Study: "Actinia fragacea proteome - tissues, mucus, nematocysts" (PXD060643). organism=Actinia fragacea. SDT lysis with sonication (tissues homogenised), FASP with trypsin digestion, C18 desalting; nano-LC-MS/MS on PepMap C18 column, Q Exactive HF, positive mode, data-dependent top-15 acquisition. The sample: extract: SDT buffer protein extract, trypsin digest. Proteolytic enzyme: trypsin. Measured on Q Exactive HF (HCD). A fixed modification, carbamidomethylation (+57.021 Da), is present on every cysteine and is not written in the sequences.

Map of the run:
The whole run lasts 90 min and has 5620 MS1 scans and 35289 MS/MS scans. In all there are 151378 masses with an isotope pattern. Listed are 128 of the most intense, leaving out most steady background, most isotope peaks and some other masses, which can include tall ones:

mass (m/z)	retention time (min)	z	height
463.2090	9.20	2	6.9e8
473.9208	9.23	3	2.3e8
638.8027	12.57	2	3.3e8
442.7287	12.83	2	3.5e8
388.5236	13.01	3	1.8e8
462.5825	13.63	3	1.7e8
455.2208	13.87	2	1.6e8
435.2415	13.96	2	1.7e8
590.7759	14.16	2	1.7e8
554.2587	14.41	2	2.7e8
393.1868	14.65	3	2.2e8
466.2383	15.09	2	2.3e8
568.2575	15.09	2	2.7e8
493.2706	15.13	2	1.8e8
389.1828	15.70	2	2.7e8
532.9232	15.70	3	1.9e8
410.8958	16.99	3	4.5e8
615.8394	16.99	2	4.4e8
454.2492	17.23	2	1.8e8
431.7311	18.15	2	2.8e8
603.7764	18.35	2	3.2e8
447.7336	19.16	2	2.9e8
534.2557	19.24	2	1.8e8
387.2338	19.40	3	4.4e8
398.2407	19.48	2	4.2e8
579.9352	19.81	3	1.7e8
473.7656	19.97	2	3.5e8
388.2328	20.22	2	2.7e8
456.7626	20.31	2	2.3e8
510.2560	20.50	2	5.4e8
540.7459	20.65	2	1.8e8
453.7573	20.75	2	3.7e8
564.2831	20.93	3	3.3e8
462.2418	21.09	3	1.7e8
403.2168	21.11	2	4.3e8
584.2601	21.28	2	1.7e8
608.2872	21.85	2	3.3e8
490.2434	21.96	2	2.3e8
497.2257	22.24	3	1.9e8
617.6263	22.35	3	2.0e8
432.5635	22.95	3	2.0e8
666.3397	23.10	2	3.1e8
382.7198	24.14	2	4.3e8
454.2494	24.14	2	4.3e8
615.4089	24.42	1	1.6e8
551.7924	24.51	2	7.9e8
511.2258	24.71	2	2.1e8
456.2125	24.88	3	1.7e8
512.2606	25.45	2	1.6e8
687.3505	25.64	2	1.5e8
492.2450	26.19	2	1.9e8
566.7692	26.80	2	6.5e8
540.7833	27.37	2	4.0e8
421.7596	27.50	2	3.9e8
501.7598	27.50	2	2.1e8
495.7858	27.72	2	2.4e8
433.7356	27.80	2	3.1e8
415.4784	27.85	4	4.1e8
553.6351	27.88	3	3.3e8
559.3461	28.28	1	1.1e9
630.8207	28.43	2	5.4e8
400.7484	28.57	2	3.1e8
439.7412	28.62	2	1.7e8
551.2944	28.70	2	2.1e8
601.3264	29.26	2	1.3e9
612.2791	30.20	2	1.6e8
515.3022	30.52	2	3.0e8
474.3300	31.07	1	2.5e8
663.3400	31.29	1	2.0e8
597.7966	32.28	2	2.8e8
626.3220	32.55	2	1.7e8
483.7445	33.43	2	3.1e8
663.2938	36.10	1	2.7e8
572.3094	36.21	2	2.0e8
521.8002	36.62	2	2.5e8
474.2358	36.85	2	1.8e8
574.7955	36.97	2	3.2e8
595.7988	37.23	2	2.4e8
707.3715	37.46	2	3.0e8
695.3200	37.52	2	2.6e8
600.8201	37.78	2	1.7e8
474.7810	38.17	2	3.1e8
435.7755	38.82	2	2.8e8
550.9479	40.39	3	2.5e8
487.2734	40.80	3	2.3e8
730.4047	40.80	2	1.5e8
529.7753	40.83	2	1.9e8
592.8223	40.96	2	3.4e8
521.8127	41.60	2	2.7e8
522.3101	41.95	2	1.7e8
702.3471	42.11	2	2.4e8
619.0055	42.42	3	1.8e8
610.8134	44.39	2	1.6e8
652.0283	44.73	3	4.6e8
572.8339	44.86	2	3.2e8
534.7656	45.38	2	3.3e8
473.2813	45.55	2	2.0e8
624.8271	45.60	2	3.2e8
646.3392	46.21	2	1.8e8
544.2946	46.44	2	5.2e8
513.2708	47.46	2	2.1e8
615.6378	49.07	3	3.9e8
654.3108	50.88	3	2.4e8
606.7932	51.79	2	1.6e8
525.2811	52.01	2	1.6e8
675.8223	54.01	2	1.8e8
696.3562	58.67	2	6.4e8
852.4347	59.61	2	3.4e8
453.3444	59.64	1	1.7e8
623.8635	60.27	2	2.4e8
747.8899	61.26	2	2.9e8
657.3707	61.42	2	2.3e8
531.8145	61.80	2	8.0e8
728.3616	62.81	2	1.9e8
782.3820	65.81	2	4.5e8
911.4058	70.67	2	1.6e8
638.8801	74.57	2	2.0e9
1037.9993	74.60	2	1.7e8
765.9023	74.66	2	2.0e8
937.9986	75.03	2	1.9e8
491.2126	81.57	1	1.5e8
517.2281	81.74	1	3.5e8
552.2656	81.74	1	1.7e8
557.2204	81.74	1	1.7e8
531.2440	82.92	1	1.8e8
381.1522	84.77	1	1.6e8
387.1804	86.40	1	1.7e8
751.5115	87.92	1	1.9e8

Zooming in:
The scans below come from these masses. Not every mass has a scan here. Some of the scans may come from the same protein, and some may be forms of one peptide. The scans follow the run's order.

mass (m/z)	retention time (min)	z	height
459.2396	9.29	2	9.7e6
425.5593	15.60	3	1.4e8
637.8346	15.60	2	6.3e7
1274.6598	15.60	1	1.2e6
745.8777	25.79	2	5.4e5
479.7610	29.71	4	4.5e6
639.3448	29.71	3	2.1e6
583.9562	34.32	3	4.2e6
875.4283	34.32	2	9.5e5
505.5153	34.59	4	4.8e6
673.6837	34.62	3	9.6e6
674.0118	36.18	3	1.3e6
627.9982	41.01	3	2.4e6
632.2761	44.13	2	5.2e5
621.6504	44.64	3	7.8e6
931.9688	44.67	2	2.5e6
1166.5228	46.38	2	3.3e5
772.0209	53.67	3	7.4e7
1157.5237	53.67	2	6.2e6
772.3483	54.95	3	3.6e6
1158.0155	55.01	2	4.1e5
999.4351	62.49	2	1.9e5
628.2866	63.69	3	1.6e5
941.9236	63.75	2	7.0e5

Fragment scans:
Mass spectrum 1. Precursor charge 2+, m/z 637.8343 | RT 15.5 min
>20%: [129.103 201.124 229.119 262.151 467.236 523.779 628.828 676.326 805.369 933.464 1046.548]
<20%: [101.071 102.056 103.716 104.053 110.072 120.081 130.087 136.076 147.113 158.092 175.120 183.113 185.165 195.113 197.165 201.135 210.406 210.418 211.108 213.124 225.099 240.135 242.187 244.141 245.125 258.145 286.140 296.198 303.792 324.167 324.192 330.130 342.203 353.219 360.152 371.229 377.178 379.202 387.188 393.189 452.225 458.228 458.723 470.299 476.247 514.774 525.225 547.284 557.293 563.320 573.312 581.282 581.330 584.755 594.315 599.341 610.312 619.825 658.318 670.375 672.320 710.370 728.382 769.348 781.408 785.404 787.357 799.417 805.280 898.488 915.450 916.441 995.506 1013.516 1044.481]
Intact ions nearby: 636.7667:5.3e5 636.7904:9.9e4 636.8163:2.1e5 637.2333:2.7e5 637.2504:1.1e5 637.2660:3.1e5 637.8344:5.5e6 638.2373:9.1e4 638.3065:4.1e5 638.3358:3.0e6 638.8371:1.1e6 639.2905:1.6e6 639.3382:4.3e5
Proposed sequence: EVIKEEAVDSR
P(correct): 99%
Competing matches: none
Source protein: Microtubule-associated protein futsch-like (LOC116298974, A0A6P8ICI1, Actinia tenebrosa)
Ions assigned: {"y1": 175.120, "y2": 262.151, "y3": 377.178, "y4": 476.247, "y5": 547.284, "y6": 676.326, "y7": 805.369, "y8": 933.464, "y8^2": 467.236, "y9": 1046.548, "y9^2": 523.779, "y10^2": 573.312, "b2": 229.119, "b3": 342.203, "b4": 470.299, "b5": 599.341, "b6": 728.382, "b7": 799.417, "b8": 898.488, "b9": 1013.516, "y1-NH3": 158.092, "y2-H2O": 244.141, "y2-NH3": 245.125, "y3-NH3": 360.152, "y6-H2O": 658.318, "y7-H2O": 787.357, "y8-H2O": 915.450, "y8-NH3": 916.441, "y8-NH3^2": 458.723, "y9-H2O^2": 514.774, "b2-H2O": 211.108, "b3-H2O": 324.192, "b5-H2O": 581.330, "b6-H2O": 710.370, "b7-H2O": 781.408, "b9-H2O": 995.506, "a1": 102.056, "a2": 201.124, "precursor-H2O^2": 628.828, "int. KE-H2O": 240.135, "int. IK": 242.187, "int. KE": 258.145, "int. AVD": 286.140, "int. EEA": 330.130, "int. IKE-H2O": 353.219, "int. IKE": 371.229, "int. KEE": 387.188, "int. KEEA": 458.228}

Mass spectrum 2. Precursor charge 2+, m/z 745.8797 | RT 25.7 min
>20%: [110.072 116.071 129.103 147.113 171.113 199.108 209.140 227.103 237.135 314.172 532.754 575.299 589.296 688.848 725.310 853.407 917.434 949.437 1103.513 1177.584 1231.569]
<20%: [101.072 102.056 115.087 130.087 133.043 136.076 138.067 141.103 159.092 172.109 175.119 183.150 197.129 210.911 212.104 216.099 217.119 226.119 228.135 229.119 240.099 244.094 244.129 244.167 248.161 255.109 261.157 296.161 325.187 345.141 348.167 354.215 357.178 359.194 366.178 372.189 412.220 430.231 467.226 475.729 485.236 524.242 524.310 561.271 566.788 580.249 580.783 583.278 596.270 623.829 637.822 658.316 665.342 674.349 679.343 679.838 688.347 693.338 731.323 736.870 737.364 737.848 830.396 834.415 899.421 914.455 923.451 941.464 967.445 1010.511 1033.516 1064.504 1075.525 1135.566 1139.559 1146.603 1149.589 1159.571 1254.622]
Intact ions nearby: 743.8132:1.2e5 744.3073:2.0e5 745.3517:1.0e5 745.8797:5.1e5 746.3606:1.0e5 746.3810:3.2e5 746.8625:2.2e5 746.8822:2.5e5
Proposed sequence: HVETEEKNPLPTP
P(correct): 99%
Competing matches: none
Source protein: Microtubule-associated protein futsch-like (LOC116298974, A0A6P8ICI1, Actinia tenebrosa)
Ions assigned: {"y1": 116.071, "y2": 217.119, "y3": 314.172, "y5": 524.310, "y11": 1254.622, "b2": 237.135, "b3": 366.178, "b4": 467.226, "b5": 596.270, "b6": 725.310, "b7": 853.407, "b8": 967.445, "b9": 1064.504, "b9^2": 532.754, "b10": 1177.584, "b10^2": 589.296, "b11^2": 637.822, "b12^2": 688.347, "y2-H2O": 199.108, "y3-H2O": 296.161, "b3-H2O": 348.167, "b8-H2O": 949.437, "b9-NH3^2": 524.242, "b10-H2O": 1159.571, "b10-NH3^2": 580.783, "b12-H2O^2": 679.343, "b12-NH3^2": 679.838, "a2": 209.140, "a10": 1149.589, "precursor-H2O^2": 736.870, "precursor-NH3^2": 737.364, "int. NP": 212.104, "int. VE": 229.119, "int. NPL": 325.187, "int. EKN": 372.189, "immonium E": 102.056, "immonium H": 110.072, "b12^2 M+1": 688.848}

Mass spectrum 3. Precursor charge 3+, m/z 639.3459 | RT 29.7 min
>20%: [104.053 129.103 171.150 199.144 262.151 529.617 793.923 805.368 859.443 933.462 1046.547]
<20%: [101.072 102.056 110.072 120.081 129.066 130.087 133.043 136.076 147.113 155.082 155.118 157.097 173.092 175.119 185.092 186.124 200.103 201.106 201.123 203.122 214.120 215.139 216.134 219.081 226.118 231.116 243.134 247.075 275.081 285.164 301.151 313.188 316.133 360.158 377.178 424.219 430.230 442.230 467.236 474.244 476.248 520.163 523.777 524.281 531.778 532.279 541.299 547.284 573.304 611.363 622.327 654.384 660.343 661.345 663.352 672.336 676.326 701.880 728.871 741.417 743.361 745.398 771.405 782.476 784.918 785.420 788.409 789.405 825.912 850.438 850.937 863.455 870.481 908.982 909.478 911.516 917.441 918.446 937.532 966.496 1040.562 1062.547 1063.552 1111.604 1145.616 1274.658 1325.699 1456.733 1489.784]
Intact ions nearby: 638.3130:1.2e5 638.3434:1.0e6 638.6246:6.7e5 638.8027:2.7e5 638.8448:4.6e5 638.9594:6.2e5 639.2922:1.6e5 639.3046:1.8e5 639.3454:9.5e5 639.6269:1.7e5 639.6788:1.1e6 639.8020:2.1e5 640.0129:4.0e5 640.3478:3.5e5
Compared with scan 1, this peptide measures about 641.36 Da heavier. The peaks in common include scan 1's y4, y5, y6, y7, y8, y8^2, y9 and y9^2. Shifted by that mass: scan 1's b2 to 870.481 (b8 here).
Proposed sequence: VVMPSKEVIKEEAVDSR
P(correct): 99%
Competing matches: none
Source protein: Microtubule-associated protein futsch-like (LOC116298974, A0A6P8ICI1, Actinia tenebrosa)
Ions assigned: {"y1": 175.119, "y2": 262.151, "y3": 377.178, "y4": 476.248, "y5": 547.284, "y6": 676.326, "y7": 805.368, "y8": 933.462, "y8^2": 467.236, "y9": 1046.547, "y9^2": 523.777, "y10": 1145.616, "y11": 1274.658, "y12^2": 701.880, "y13": 1489.784, "y13^2": 745.398, "y14^2": 793.923, "y14^3": 529.617, "y15^2": 859.443, "y16^2": 908.982, "b2": 199.144, "b7": 771.405, "b8": 870.481, "y14-H2O^2": 784.918, "y15-H2O^2": 850.438, "y15-NH3^2": 850.937, "a2": 171.150, "int. PS-CO": 157.097, "int. PS": 185.092, "int. VM-CO": 203.122, "int. SK": 216.134, "int. VM": 231.116, "int. PSK": 313.188, "int. MPS": 316.133, "int. PSKE": 442.230, "int. PSKEV": 541.299, "int. PSKEVI": 654.384, "immonium E": 102.056, "immonium M": 104.053, "y9^2 M+1": 524.281, "y16^2 M+1": 909.478}

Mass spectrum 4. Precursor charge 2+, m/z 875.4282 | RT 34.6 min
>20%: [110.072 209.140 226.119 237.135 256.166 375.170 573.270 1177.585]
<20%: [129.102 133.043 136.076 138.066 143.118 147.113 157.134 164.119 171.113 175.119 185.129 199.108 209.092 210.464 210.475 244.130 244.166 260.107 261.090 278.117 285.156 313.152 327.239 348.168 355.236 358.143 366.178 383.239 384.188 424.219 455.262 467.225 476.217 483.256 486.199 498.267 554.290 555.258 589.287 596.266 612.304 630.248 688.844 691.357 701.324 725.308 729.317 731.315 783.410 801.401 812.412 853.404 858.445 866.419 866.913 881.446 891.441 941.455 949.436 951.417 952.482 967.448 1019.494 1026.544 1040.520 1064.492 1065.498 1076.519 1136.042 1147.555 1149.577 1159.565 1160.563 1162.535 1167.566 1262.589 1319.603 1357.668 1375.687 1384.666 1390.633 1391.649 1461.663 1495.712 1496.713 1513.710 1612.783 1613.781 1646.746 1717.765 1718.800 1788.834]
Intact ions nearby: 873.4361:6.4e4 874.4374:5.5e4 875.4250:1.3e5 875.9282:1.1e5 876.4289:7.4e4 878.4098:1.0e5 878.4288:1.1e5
Compared with scan 2, this peptide measures about 259.10 Da heavier. Shared peaks include that scan's b3, b4, b5, b6, b7, b8, b9 and b10. Shifted by that mass: that scan's y1 to 375.170 (y3 here), y2 to 476.217 (y4 here), y3 to 573.270 (y5 here), y5 to 783.410 (y7 here), y11 to 1513.710 (y13 here).
Proposed sequence: HVETEEKNPLPTPQM
P(correct): 99%
Competing matches: none
Source protein: Microtubule-associated protein futsch-like (LOC116298974, A0A6P8ICI1, Actinia tenebrosa)
Ions assigned: {"y2": 278.117, "y3": 375.170, "y4": 476.217, "y5": 573.270, "y7": 783.410, "y12": 1384.666, "y13": 1513.710, "y14": 1612.783, "b2": 237.135, "b3": 366.178, "b4": 467.225, "b5": 596.266, "b6": 725.308, "b7": 853.404, "b8": 967.448, "b9": 1064.492, "b10": 1177.585, "b12": 1375.687, "y2-H2O": 260.107, "y2-NH3": 261.090, "y3-NH3": 358.143, "y5-H2O": 555.258, "y13-H2O": 1495.712, "b3-H2O": 348.168, "b8-H2O": 949.436, "b10-H2O": 1159.565, "b10-NH3": 1160.563, "b12-H2O": 1357.668, "a2": 209.140, "precursor-H2O^2": 866.419, "precursor-NH3^2": 866.913, "int. PT-CO": 171.113, "int. PT": 199.108, "int. PQ": 226.119, "int. PTPQ": 424.219, "immonium H": 110.072, "b9 M+1": 1065.498, "y13-H2O M+1": 1496.713, "y14 M+1": 1613.781}

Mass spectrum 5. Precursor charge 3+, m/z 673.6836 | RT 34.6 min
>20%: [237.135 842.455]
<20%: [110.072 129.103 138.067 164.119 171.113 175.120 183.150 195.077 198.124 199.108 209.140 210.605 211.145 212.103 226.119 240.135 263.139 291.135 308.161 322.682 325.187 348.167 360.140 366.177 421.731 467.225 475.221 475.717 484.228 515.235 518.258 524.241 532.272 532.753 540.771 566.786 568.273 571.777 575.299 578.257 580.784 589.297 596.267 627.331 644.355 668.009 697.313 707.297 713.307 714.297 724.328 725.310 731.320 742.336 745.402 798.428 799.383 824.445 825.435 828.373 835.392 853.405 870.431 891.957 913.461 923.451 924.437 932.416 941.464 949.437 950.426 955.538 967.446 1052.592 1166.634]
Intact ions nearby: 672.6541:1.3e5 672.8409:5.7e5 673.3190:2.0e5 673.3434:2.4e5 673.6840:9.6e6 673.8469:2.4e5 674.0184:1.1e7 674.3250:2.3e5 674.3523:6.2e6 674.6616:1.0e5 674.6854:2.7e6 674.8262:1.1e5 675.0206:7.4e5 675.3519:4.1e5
Compared with scan 4, this peptide measures about 269.19 Da heavier. Recurring here: that scan's b2, b3, b4, b5, b6, b7 and b8. Moved by the same mass: that scan's y3 to 644.355 (y5 here), y4 to 745.402 (y6 here), y5 to 842.455 (y7 here), y7 to 1052.592 (y9 here).
Proposed sequence: HVETEEKNPLPTPQMLR
P(correct): 99%
Competing matches: none
Source protein: Microtubule-associated protein futsch-like (LOC116298974, A0A6P8ICI1, Actinia tenebrosa)
Ions assigned: {"y1": 175.120, "y5": 644.355, "y5^2": 322.682, "y6": 745.402, "y7": 842.455, "y7^2": 421.731, "y8": 955.538, "y9": 1052.592, "y10": 1166.634, "y15^2": 891.957, "b2": 237.135, "b3": 366.177, "b4": 467.225, "b5": 596.267, "b6": 725.310, "b7": 853.405, "b8": 967.446, "b8^2": 484.228, "b9^2": 532.753, "b10^2": 589.297, "y5-NH3": 627.331, "y7-H2O": 824.445, "y7-NH3": 825.435, "b3-H2O": 348.167, "b5-H2O": 578.257, "b6-H2O": 707.297, "b7-H2O": 835.392, "b8-H2O": 949.437, "b8-NH3": 950.426, "b8-H2O^2": 475.221, "b8-NH3^2": 475.717, "b9-NH3^2": 524.241, "b10-NH3^2": 580.784, "a2": 209.140, "a5": 568.273, "a6": 697.313, "precursor-NH3^3": 668.009, "int. PT-CO": 171.113, "int. PL-CO": 183.150, "int. PQ-CO": 198.124, "int. PT": 199.108, "int. PL": 211.145, "int. NP": 212.103, "int. PQ": 226.119, "int. NPL": 325.187, "int. ETE": 360.140, "immonium H": 110.072}

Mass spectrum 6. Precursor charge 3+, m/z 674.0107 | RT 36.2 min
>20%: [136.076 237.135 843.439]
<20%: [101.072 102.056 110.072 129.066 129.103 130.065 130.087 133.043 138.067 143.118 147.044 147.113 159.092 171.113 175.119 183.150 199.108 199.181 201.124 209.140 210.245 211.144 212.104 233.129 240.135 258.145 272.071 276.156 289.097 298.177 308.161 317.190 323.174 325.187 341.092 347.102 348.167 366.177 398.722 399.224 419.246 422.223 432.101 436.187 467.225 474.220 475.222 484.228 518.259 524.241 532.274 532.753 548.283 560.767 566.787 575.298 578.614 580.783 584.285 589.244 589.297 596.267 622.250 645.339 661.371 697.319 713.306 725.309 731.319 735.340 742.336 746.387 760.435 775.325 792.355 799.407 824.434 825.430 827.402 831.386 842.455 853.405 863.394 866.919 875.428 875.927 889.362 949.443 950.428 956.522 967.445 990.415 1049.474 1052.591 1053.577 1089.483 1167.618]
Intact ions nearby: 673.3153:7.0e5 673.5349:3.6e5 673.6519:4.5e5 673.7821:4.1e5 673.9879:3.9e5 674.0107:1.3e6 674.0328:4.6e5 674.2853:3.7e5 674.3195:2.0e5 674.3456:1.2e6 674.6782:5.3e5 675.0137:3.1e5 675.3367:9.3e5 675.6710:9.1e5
Compared with scan 5, this peptide measures about 0.98 Da heavier. Shared peaks include scan 5's b5, b6, b7, b8, b8^2, b9^2, b10^2 and y1. Shifted by that mass, divided by the ion's charge: that scan's y5 to 645.339, y5^2 to 323.174, y6 to 746.387, y7 to 843.439, y7^2 to 422.223.
Proposed sequence: HVETEEKNPLPTPQ[Deamidated]MLR
P(correct): 98%
Competing matches: none
Source protein: Microtubule-associated protein futsch-like (LOC116298974, A0A6P8ICI1, Actinia tenebrosa)
Ions assigned: {"y1": 175.119, "y3": 419.246, "y4": 548.283, "y5": 645.339, "y5^2": 323.174, "y6": 746.387, "y7": 843.439, "y7^2": 422.223, "y8": 956.522, "y9": 1053.577, "y10": 1167.618, "b2": 237.135, "b3": 366.177, "b4": 467.225, "b5": 596.267, "b6": 725.309, "b7": 853.405, "b8": 967.445, "b8^2": 484.228, "b9^2": 532.753, "b10^2": 589.297, "b15^2": 866.919, "y7-H2O": 825.430, "b3-H2O": 348.167, "b8-H2O": 949.443, "b8-NH3": 950.428, "b8-H2O^2": 475.222, "b9-NH3^2": 524.241, "b10-NH3^2": 580.783, "a2": 209.140, "a6": 697.319, "int. PT-CO": 171.113, "int. PL-CO": 183.150, "int. PT": 199.108, "int. PL": 211.144, "int. NP": 212.104, "int. EK-H2O": 240.135, "int. EK": 258.145, "int. NPL": 325.187, "immonium E": 102.056, "immonium H": 110.072}

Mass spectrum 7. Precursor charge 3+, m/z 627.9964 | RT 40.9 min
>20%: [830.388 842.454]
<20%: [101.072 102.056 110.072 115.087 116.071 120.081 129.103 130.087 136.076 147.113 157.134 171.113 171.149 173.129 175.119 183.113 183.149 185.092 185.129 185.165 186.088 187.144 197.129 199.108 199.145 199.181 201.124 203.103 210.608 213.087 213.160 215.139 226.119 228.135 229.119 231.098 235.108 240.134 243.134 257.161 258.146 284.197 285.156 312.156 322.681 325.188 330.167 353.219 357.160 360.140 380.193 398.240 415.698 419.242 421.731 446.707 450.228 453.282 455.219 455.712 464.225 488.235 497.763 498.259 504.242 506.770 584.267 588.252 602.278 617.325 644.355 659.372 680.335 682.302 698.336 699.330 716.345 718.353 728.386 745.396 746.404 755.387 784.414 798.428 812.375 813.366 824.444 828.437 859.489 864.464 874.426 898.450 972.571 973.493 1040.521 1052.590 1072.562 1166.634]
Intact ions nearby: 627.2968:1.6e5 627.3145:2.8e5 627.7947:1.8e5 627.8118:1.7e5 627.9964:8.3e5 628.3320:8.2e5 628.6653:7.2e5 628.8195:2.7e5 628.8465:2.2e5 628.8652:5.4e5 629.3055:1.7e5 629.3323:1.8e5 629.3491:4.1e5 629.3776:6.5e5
Compared with scan 5, this peptide measures about 137.06 Da lighter. Recurring here: that scan's y1, y5, y5^2, y6, y7, y7^2, y9 and y10. Moved by the same mass: that scan's b3 to 229.119 (b2 here), b4 to 330.167 (b3 here), b6 to 588.252 (b5 here), b7 to 716.345 (b6 here), b8 to 830.388 (b7 here).
Proposed sequence: VETEEKNPLPTPQMLR
P(correct): 99%
Competing matches: none
Source protein: Microtubule-associated protein futsch-like (LOC116298974, A0A6P8ICI1, Actinia tenebrosa)
Ions assigned: {"y1": 175.119, "y3": 419.242, "y5": 644.355, "y5^2": 322.681, "y6": 745.396, "y7": 842.454, "y7^2": 421.731, "y9": 1052.590, "y10": 1166.634, "b2": 229.119, "b3": 330.167, "b5": 588.252, "b6": 716.345, "b7": 830.388, "b7^2": 415.698, "b8^2": 464.225, "b9": 1040.521, "y7-H2O": 824.444, "b3-H2O": 312.156, "b6-H2O": 698.336, "b7-H2O": 812.375, "b7-NH3": 813.366, "b8-H2O^2": 455.219, "b8-NH3^2": 455.712, "a2": 201.124, "int. PT-CO": 171.113, "int. PT": 199.108, "int. ET-CO": 203.103, "int. ET-H2O": 213.087, "int. PQ": 226.119, "int. ET": 231.098, "int. EK-H2O": 240.134, "int. EK": 258.146, "int. NPL": 325.188, "int. PQM": 357.160, "int. ETE": 360.140, "int. KNPL": 453.282, "int. TEEK": 488.235, "immonium Q": 101.072, "immonium E": 102.056}

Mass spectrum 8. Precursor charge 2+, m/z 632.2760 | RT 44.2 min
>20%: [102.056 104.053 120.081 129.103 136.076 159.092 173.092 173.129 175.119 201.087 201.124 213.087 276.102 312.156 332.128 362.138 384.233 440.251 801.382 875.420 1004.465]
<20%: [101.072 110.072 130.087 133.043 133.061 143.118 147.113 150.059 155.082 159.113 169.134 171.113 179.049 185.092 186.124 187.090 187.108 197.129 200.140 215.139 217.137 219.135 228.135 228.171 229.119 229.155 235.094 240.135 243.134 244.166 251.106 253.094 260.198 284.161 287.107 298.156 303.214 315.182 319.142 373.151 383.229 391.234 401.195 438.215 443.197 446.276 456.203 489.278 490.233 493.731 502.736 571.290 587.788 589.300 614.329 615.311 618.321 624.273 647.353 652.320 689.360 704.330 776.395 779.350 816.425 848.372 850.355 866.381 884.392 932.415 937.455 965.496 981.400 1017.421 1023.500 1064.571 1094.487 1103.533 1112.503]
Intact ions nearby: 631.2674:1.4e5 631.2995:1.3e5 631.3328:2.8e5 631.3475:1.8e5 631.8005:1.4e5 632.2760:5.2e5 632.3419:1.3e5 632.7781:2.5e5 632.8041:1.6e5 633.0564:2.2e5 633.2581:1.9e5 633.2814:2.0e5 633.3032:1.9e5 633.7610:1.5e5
Proposed sequence: AEMMPDVKPDM
P(correct): 99%
Competing matches: none
Source protein: Microtubule-associated protein futsch-like (LOC116298974, A0A6P8ICI1, Actinia tenebrosa)
Ions assigned: {"y1": 150.059, "y3": 362.138, "y4": 490.233, "y5": 589.300, "y6": 704.330, "y7": 801.382, "y7^2": 401.195, "y8": 932.415, "b2": 201.087, "b3": 332.128, "y5-H2O": 571.290, "b8-NH3^2": 443.197, "a2": 173.092, "int. PDV": 312.156, "int. PDVK": 440.251, "immonium E": 102.056, "immonium M": 104.053}

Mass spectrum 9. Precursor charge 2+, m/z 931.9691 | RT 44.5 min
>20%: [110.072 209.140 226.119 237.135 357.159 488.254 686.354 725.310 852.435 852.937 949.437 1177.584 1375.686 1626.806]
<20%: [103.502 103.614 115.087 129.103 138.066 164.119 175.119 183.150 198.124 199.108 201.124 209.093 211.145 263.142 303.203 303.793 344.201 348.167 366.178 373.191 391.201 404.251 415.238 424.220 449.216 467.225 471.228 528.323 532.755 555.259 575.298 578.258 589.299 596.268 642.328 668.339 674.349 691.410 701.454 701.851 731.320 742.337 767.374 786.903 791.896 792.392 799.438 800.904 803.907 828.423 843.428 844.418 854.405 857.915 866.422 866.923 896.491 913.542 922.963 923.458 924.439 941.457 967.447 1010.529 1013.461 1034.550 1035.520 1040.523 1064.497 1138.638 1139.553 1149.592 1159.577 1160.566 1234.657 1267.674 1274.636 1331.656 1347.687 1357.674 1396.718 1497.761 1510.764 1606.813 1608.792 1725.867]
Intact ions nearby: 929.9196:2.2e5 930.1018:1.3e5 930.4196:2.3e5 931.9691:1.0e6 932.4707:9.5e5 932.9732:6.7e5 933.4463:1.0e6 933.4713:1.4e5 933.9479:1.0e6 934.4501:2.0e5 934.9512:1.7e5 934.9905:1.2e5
Relative to scan 4, this peptide measures about 113.08 Da heavier. Shared peaks include that scan's b3, b4, b5, b6, b8, b9, b10 and b12. Moved by the same mass: that scan's y2 to 391.201 (y3 here), y3 to 488.254 (y4 here), y4 to 589.299 (y5 here), y5 to 686.354 (y6 here), y7 to 896.491 (y8 here).
Proposed sequence: HVETEEKNPLPTPQML
P(correct): 99%
Competing matches: none
Source protein: Microtubule-associated protein futsch-like (LOC116298974, A0A6P8ICI1, Actinia tenebrosa)
Ions assigned: {"y2": 263.142, "y3": 391.201, "y4": 488.254, "y5": 589.299, "y6": 686.354, "y7": 799.438, "y8": 896.491, "y9": 1010.529, "y10": 1138.638, "y11": 1267.674, "y12": 1396.718, "y13": 1497.761, "y14": 1626.806, "y15": 1725.867, "b2": 237.135, "b3": 366.178, "b4": 467.225, "b5": 596.268, "b6": 725.310, "b8": 967.447, "b9": 1064.497, "b9^2": 532.755, "b10": 1177.584, "b11": 1274.636, "b12": 1375.686, "b14^2": 800.904, "b15^2": 866.422, "y3-H2O": 373.191, "y4-NH3": 471.228, "y6-H2O": 668.339, "y14-H2O": 1608.792, "b3-H2O": 348.167, "b4-H2O": 449.216, "b5-H2O": 578.258, "b8-H2O": 949.437, "b10-H2O": 1159.577, "b10-NH3": 1160.566, "b12-H2O": 1357.674, "b14-H2O^2": 791.896, "b14-NH3^2": 792.392, "b15-NH3^2": 857.915, "a2": 209.140, "a10": 1149.592, "a12": 1347.687, "precursor-H2O^2": 922.963, "precursor-NH3^2": 923.458, "int. PL-CO": 183.150, "int. PQ-CO": 198.124, "int. PT": 199.108, "int. PL": 211.145, "int. PQ": 226.119, "int. PQM": 357.159, "int. PTPQ": 424.220, "int. PTPQM": 555.259, "immonium H": 110.072, "b15^2 M+1": 866.923}

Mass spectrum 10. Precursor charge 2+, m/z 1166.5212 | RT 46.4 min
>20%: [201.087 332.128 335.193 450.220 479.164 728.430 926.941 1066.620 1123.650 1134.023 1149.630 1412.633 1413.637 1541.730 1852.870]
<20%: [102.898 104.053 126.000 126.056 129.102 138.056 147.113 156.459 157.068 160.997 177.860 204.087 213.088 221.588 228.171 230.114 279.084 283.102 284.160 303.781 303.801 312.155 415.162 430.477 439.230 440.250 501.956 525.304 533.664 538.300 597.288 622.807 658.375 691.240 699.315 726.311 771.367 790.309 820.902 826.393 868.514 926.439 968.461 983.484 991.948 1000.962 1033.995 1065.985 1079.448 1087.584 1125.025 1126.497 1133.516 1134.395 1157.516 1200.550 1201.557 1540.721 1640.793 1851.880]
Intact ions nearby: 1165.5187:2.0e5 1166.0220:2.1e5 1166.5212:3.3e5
Proposed sequence: AEMM[Oxidation]PDVKPDMSGVTQ[Deamidated]FDSTK at M+1
P(correct): 75%
Competing matches: AEMM[Oxidation]PDVKPDMSGVTQFDSTK at M+2, probability 15%
Either deamidation, or the instrument picked a heavier isotope.
Source protein: Microtubule-associated protein futsch-like (LOC116298974, A0A6P8ICI1, Actinia tenebrosa)
Ions assigned, assuming the first: {"y1": 147.113, "y3": 335.193, "y4": 450.220, "y5": 597.288, "y8": 926.439, "y9": 983.484, "y11": 1201.557, "y13": 1413.637, "y14": 1541.730, "y14^2": 771.367, "y15": 1640.793, "y15^2": 820.902, "y17": 1852.870, "y17^2": 926.941, "y19^2": 1065.985, "b2": 201.087, "b3": 332.128, "b4": 479.164, "b6": 691.240, "b7": 790.309, "y1-H2O": 129.102, "y18-NH3^2": 991.948, "b4-CH4SO": 415.162, "b7-CH4SO": 726.311, "precursor-CH4SO^2": 1134.023, "precursor-NH3^2": 1157.516, "int. PD": 213.088, "int. VK": 228.171, "int. MM[Oxidation]": 279.084, "int. PDV": 312.155, "int. PDVK": 440.250, "immonium M": 104.053}

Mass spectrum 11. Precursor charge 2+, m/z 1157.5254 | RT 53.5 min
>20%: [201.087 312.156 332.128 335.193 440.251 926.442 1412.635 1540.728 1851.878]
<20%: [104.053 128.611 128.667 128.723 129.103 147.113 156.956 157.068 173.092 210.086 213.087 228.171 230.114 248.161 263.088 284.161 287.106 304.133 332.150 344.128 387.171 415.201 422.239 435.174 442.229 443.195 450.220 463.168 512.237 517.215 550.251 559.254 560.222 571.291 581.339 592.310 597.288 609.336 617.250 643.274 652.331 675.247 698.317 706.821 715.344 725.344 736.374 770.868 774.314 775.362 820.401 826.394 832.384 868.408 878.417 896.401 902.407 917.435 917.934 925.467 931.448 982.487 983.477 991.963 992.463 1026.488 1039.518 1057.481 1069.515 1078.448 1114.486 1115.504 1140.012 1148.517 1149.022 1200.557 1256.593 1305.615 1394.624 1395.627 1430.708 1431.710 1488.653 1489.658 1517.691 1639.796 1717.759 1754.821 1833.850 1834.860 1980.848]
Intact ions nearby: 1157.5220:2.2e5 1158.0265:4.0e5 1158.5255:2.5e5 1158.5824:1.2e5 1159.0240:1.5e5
Compared with scan 8, the neutral mass is about 1050.50 Da heavier. Shared peaks include scan 8's b2 and b3. Moved by the same mass: that scan's y1 to 1200.557 (y11 here), y3 to 1412.635 (y13 here), y4 to 1540.728 (y14 here), y5 to 1639.796 (y15 here), y6 to 1754.821 (y16 here).
Proposed sequence: AEMMPDVKPDMSGVTQFDSTK
P(correct): 99%
Competing matches: none
Source protein: Microtubule-associated protein futsch-like (LOC116298974, A0A6P8ICI1, Actinia tenebrosa)
Ions assigned: {"y1": 147.113, "y2": 248.161, "y3": 335.193, "y4": 450.220, "y5": 597.288, "y6": 725.344, "y7": 826.394, "y8": 925.467, "y9": 982.487, "y10": 1069.515, "y11": 1200.557, "y13": 1412.635, "y13^2": 706.821, "y14": 1540.728, "y14^2": 770.868, "y15": 1639.796, "y15^2": 820.401, "y16": 1754.821, "y17": 1851.878, "y17^2": 926.442, "y18^2": 991.963, "y19^2": 1057.481, "b2": 201.087, "b3": 332.128, "b4": 463.168, "b5": 560.222, "b6": 675.247, "b7": 774.314, "b8": 902.407, "b10": 1114.486, "b14": 1488.653, "b16": 1717.759, "y1-H2O": 129.103, "y13-H2O": 1394.624, "y17-NH3": 1834.860, "y17-H2O^2": 917.435, "y17-NH3^2": 917.934, "a2": 173.092, "a3": 304.133, "a4": 435.174, "precursor-H2O^2": 1148.517, "int. PD": 213.087, "int. VK": 228.171, "int. TQ": 230.114, "int. MM": 263.088, "int. PDV": 312.156, "int. MPD": 344.128, "int. PDVK": 440.251, "int. MPDV": 443.195, "int. PDVKPD": 652.331, "immonium M": 104.053, "y18^2 M+1": 992.463, "precursor-H2O^2 M+1": 1149.022, "y13-H2O M+1": 1395.627, "b14 M+1": 1489.658}

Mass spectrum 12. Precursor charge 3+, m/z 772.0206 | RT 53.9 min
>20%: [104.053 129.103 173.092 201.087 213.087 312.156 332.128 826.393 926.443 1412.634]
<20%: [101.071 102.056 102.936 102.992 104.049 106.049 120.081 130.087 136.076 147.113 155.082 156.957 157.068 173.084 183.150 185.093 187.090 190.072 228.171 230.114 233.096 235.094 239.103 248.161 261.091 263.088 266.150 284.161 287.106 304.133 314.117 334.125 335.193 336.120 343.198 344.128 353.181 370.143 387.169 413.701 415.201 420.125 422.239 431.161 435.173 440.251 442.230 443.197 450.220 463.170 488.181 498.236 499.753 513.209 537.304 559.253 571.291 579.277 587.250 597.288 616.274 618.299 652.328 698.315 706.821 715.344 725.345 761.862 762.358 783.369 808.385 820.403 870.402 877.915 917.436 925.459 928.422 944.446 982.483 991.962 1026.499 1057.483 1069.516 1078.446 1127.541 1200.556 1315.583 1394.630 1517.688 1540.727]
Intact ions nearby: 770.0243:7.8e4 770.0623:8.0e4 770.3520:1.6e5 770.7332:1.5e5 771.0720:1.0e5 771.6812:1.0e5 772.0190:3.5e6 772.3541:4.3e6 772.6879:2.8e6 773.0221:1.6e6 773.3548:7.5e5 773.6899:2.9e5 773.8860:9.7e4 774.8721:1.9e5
Same neutral mass as scan 11, at another charge and at about the same time. The peaks in common include that scan's y11, y13, y13^2, y14, y15^2, y17^2, y18^2 and y19^2.
Proposed sequence: AEMMPDVKPDMSGVTQFDSTK
P(correct): 99%
Competing matches: none
Source protein: Microtubule-associated protein futsch-like (LOC116298974, A0A6P8ICI1, Actinia tenebrosa)
Ions assigned: {"y1": 147.113, "y2": 248.161, "y3": 335.193, "y4": 450.220, "y5": 597.288, "y6": 725.345, "y7": 826.393, "y7^2": 413.701, "y8": 925.459, "y9": 982.483, "y10": 1069.516, "y11": 1200.556, "y12": 1315.583, "y13": 1412.634, "y13^2": 706.821, "y14": 1540.727, "y15^2": 820.403, "y16^2": 877.915, "y17^2": 926.443, "y18^2": 991.962, "y19^2": 1057.483, "b2": 201.087, "b3": 332.128, "b4": 463.170, "y1-H2O": 129.103, "y1-NH3": 130.087, "y5-H2O": 579.277, "y7-H2O": 808.385, "y13-H2O": 1394.630, "y13-NH3^2": 698.315, "y14-H2O^2": 761.862, "y14-NH3^2": 762.358, "y17-H2O^2": 917.436, "b3-H2O": 314.117, "b8-NH3^2": 443.197, "a2": 173.092, "a3": 304.133, "a4": 435.173, "int. PD-CO": 185.093, "int. PD": 213.087, "int. VK": 228.171, "int. TQ": 230.114, "int. EM-CO": 233.096, "int. MM-CO": 235.094, "int. EM": 261.091, "int. MM": 263.088, "int. PDV": 312.156, "int. DVK": 343.198, "int. MPD": 344.128, "int. PDMS": 431.161, "int. PDVK": 440.251, "int. PDMSG": 488.181, "int. PDVKP": 537.304, "int. PDMSGV": 587.250, "int. PDVKPD": 652.328, "immonium Q": 101.071, "immonium E": 102.056, "immonium M": 104.053, "immonium F": 120.081}

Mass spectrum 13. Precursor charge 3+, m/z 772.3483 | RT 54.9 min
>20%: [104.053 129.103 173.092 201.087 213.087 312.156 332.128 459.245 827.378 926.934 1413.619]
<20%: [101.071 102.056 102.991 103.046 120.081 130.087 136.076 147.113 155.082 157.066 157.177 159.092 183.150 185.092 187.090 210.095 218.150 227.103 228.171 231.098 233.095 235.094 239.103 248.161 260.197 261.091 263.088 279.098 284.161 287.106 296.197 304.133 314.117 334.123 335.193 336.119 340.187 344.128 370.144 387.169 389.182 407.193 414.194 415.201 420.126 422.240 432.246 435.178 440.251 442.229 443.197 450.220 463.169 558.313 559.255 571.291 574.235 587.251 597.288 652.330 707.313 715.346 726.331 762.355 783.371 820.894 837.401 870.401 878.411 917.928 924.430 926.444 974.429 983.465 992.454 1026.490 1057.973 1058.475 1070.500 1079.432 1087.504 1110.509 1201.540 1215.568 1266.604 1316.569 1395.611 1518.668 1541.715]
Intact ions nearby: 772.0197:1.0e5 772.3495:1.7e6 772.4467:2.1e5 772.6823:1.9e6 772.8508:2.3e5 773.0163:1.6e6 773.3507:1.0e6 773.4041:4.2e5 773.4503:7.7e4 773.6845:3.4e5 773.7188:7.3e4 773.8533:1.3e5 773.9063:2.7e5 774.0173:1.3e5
Relative to scan 12, the neutral mass is about 0.98 Da heavier. The peaks in common include scan 12's b2, b3, b4, y1, y2, y3, y4 and y5. Shifted by that mass, divided by the ion's charge: scan 12's y6 to 726.331, y7 to 827.378, y7^2 to 414.194, y8 to 926.444, y9 to 983.465.
Proposed sequence: AEMMPDVKPDMSGVTQ[Deamidated]FDSTK
P(correct): 99%
Competing matches: none
Source protein: Microtubule-associated protein futsch-like (LOC116298974, A0A6P8ICI1, Actinia tenebrosa)
Ions assigned: {"y1": 147.113, "y2": 248.161, "y3": 335.193, "y4": 450.220, "y5": 597.288, "y6": 726.331, "y7": 827.378, "y7^2": 414.194, "y8": 926.444, "y9": 983.465, "y10": 1070.500, "y11": 1201.540, "y12": 1316.569, "y13": 1413.619, "y13^2": 707.313, "y14": 1541.715, "y15^2": 820.894, "y16^2": 878.411, "y17^2": 926.934, "y18^2": 992.454, "y19^2": 1057.973, "b2": 201.087, "b3": 332.128, "b4": 463.169, "y1-H2O": 129.103, "y1-NH3": 130.087, "y13-H2O": 1395.611, "y14-H2O^2": 762.355, "y17-H2O^2": 917.928, "b3-H2O": 314.117, "b8-NH3^2": 443.197, "a2": 173.092, "a3": 304.133, "int. PD-CO": 185.092, "int. PD": 213.087, "int. VK": 228.171, "int. TQ[Deamidated]": 231.098, "int. EM-CO": 233.095, "int. MM-CO": 235.094, "int. EM": 261.091, "int. MM": 263.088, "int. PDV": 312.156, "int. MPD": 344.128, "int. PDVK": 440.251, "int. PDMSGV": 587.251, "int. PDVKPD": 652.330, "immonium E": 102.056, "immonium M": 104.053, "immonium F": 120.081, "y19^2 M+1": 1058.475}

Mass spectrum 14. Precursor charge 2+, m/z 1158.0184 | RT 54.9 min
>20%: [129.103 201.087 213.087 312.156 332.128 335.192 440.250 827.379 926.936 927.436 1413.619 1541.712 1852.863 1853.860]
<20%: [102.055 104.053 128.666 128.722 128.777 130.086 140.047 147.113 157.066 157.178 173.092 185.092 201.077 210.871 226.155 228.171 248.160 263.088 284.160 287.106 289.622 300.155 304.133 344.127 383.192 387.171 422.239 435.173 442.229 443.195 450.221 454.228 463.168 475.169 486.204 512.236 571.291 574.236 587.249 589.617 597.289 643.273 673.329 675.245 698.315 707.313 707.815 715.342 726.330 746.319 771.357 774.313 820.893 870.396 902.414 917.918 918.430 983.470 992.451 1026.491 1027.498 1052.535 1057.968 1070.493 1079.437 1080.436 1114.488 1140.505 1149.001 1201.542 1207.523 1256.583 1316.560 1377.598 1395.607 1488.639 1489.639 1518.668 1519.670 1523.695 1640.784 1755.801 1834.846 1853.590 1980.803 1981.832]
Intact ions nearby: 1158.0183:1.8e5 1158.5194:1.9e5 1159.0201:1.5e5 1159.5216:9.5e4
The same neutral mass as scan 13, at another charge and at about the same time. Recurring here: scan 13's y12, y13, y13^2, y14, y15^2, y17^2, y18^2 and y19^2.
Proposed sequence: AEMMPDVKPDMSGVTQ[Deamidated]FDSTK
P(correct): 99%
Competing matches: none
Source protein: Microtubule-associated protein futsch-like (LOC116298974, A0A6P8ICI1, Actinia tenebrosa)
Ions assigned: {"y1": 147.113, "y2": 248.160, "y3": 335.192, "y4": 450.221, "y5": 597.289, "y6": 726.330, "y7": 827.379, "y9": 983.470, "y10": 1070.493, "y11": 1201.542, "y12": 1316.560, "y13": 1413.619, "y13^2": 707.313, "y14": 1541.712, "y14^2": 771.357, "y15": 1640.784, "y15^2": 820.893, "y16": 1755.801, "y17": 1852.863, "y17^2": 926.936, "y18^2": 992.451, "y19^2": 1057.968, "b2": 201.087, "b3": 332.128, "b4": 463.168, "b6": 675.245, "b7": 774.313, "b8": 902.414, "b10": 1114.488, "b14": 1488.639, "y1-H2O": 129.103, "y1-NH3": 130.086, "y13-H2O": 1395.607, "y13-H2O^2": 698.315, "y14-H2O": 1523.695, "y17-H2O": 1834.846, "y17-H2O^2": 917.918, "y17-NH3^2": 918.430, "a2": 173.092, "a3": 304.133, "a4": 435.173, "a7": 746.319, "precursor-H2O^2": 1149.001, "int. PD-CO": 185.092, "int. PD": 213.087, "int. KP": 226.155, "int. VK": 228.171, "int. MM": 263.088, "int. PDV": 312.156, "int. MPD": 344.127, "int. PDVK": 440.250, "int. MPDV": 443.195, "int. MMPD": 475.169, "int. PDMSGV": 587.249, "immonium E": 102.055, "immonium M": 104.053, "y13^2 M+1": 707.815, "y17^2 M+1": 927.436, "b14 M+1": 1489.639, "y17 M+1": 1853.860}

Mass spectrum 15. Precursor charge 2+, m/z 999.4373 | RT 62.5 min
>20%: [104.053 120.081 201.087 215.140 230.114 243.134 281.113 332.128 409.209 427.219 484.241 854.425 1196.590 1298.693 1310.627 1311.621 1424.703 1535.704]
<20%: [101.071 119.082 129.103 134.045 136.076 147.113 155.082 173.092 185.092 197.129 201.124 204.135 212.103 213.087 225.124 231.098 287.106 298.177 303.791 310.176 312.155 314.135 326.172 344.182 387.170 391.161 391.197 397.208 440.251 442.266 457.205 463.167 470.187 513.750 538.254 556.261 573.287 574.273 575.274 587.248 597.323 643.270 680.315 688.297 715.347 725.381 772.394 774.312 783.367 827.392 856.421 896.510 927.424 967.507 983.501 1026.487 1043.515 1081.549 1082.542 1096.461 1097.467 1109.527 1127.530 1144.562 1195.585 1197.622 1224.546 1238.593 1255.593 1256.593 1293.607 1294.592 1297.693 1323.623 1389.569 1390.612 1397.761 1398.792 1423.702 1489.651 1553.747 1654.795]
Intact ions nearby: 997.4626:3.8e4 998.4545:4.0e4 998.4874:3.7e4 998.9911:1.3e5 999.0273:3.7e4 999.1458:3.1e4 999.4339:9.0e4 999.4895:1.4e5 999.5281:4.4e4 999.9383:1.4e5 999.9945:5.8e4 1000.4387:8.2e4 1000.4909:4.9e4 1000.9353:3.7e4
Against scan 11, this peptide measures about 316.18 Da lighter. The peaks in common include scan 11's b2, b3, b4 and b7. Shifted by that mass: scan 11's y4 to 134.045 (y1 here), y5 to 281.113 (y2 here), y13 to 1096.461 (y10 here), y14 to 1224.546 (y11 here), y15 to 1323.623 (y12 here).
Proposed sequence: AEMMPDVKPDMSGVTQFD
P(correct): 99%
Competing matches: none
Source protein: Microtubule-associated protein futsch-like (LOC116298974, A0A6P8ICI1, Actinia tenebrosa)
Ions assigned: {"y1": 134.045, "y2": 281.113, "y10": 1096.461, "y11": 1224.546, "y12": 1323.623, "y14": 1535.704, "b2": 201.087, "b3": 332.128, "b4": 463.167, "b7": 774.312, "y3-H2O": 391.161, "b10-NH3": 1097.467, "a2": 173.092, "int. PDV": 312.155, "int. PDVK": 440.251, "int. PDMSGV": 587.248, "immonium Q": 101.071, "immonium M": 104.053, "immonium F": 120.081}

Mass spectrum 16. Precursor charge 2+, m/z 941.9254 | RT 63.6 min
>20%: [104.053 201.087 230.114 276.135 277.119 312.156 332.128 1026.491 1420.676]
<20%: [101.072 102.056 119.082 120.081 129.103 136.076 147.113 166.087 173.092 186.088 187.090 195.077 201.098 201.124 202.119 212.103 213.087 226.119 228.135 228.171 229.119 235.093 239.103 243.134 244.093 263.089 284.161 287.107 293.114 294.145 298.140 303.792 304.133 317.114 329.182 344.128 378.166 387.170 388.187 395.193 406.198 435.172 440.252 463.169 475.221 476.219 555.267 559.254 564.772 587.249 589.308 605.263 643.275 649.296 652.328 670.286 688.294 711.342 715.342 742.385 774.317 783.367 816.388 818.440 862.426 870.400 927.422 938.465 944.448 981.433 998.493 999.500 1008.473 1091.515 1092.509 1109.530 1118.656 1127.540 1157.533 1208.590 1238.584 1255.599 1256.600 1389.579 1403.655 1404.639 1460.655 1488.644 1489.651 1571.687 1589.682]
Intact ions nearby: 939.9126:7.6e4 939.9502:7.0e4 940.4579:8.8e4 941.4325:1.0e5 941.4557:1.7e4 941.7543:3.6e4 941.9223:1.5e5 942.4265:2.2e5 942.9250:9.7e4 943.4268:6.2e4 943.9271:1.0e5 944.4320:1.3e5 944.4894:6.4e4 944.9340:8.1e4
Against scan 15, this peptide measures about 115.02 Da lighter. Recurring here: that scan's b2, b3, b4 and b7. Shifted by that mass: that scan's y2 to 166.087 (y1 here), y10 to 981.433 (y9 here), y11 to 1109.530 (y10 here), y12 to 1208.590 (y11 here), y14 to 1420.676 (y13 here).
Proposed sequence: AEMMPDVKPDMSGVTQF
P(correct): 99%
Competing matches: none
Source protein: Microtubule-associated protein futsch-like (LOC116298974, A0A6P8ICI1, Actinia tenebrosa)
Ions assigned: {"y1": 166.087, "y2": 294.145, "y3": 395.193, "y9": 981.433, "y10": 1109.530, "y10^2": 555.267, "y11": 1208.590, "y13": 1420.676, "b2": 201.087, "b3": 332.128, "b4": 463.169, "b7": 774.317, "b13": 1389.579, "b14": 1488.644, "y2-H2O": 276.135, "y2-NH3": 277.119, "y3-NH3": 378.166, "y10-H2O": 1091.515, "y10-NH3": 1092.509, "y13-NH3": 1403.655, "b15-H2O": 1571.687, "a2": 173.092, "a3": 304.133, "a4": 435.172, "a14": 1460.655, "int. VT": 201.124, "int. TQ-CO": 202.119, "int. TQ-H2O": 212.103, "int. PD": 213.087, "int. VK": 228.171, "int. TQ": 230.114, "int. MM-CO": 235.093, "int. MM": 263.089, "int. PDV": 312.156, "int. VTQ": 329.182, "int. MPD": 344.128, "int. PDVK": 440.252, "int. PDMSGV": 587.249, "int. PDVKPD": 652.328, "immonium Q": 101.072, "immonium E": 102.056, "immonium M": 104.053, "immonium F": 120.081, "b14 M+1": 1489.651}

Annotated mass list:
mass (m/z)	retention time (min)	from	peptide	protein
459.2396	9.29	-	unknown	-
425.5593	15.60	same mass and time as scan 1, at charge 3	EVIKEEAVDSR	Microtubule-associated protein futsch-like (A0A6P8ICI1)
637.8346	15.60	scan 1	EVIKEEAVDSR	Microtubule-associated protein futsch-like (A0A6P8ICI1)
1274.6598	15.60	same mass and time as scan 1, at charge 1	EVIKEEAVDSR	Microtubule-associated protein futsch-like (A0A6P8ICI1)
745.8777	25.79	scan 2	HVETEEKNPLPTP	Microtubule-associated protein futsch-like (A0A6P8ICI1)
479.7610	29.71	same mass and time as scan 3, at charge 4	VVMPSKEVIKEEAVDSR	Microtubule-associated protein futsch-like (A0A6P8ICI1)
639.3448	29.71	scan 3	VVMPSKEVIKEEAVDSR	Microtubule-associated protein futsch-like (A0A6P8ICI1)
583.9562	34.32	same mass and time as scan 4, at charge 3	HVETEEKNPLPTPQM	Microtubule-associated protein futsch-like (A0A6P8ICI1)
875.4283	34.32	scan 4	HVETEEKNPLPTPQM	Microtubule-associated protein futsch-like (A0A6P8ICI1)
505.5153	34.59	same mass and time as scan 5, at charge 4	HVETEEKNPLPTPQMLR	Microtubule-associated protein futsch-like (A0A6P8ICI1)
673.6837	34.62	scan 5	HVETEEKNPLPTPQMLR	Microtubule-associated protein futsch-like (A0A6P8ICI1)
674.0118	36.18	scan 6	HVETEEKNPLPTPQ[Deamidated]MLR	Microtubule-associated protein futsch-like (A0A6P8ICI1)
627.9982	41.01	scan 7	VETEEKNPLPTPQMLR	Microtubule-associated protein futsch-like (A0A6P8ICI1)
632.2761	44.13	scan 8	AEMMPDVKPDM	Microtubule-associated protein futsch-like (A0A6P8ICI1)
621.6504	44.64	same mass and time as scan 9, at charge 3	HVETEEKNPLPTPQML	Microtubule-associated protein futsch-like (A0A6P8ICI1)
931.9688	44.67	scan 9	HVETEEKNPLPTPQML	Microtubule-associated protein futsch-like (A0A6P8ICI1)
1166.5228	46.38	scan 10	AEMM[Oxidation]PDVKPDMSGVTQ[Deamidated]FDSTK at M+1 (uncertain)	Microtubule-associated protein futsch-like (A0A6P8ICI1)
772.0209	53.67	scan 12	AEMMPDVKPDMSGVTQFDSTK	Microtubule-associated protein futsch-like (A0A6P8ICI1)
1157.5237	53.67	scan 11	AEMMPDVKPDMSGVTQFDSTK	Microtubule-associated protein futsch-like (A0A6P8ICI1)
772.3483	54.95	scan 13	AEMMPDVKPDMSGVTQ[Deamidated]FDSTK	Microtubule-associated protein futsch-like (A0A6P8ICI1)
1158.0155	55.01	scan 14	AEMMPDVKPDMSGVTQ[Deamidated]FDSTK	Microtubule-associated protein futsch-like (A0A6P8ICI1)
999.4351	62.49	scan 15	AEMMPDVKPDMSGVTQFD	Microtubule-associated protein futsch-like (A0A6P8ICI1)
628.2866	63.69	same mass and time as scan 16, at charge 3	AEMMPDVKPDMSGVTQF	Microtubule-associated protein futsch-like (A0A6P8ICI1)
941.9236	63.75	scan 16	AEMMPDVKPDMSGVTQF	Microtubule-associated protein futsch-like (A0A6P8ICI1)

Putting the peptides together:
- Scans 1, 2, 3, 4, 5, 6, 7, 8, 9, 10, 11, 12, 13, 14, 15 and 16: 11 peptides of Microtubule-associated protein futsch-like (LOC116298974, A0A6P8ICI1, Actinia tenebrosa). These scans cover residues 115-135, 145-161 and 174-190 of its 348 residues.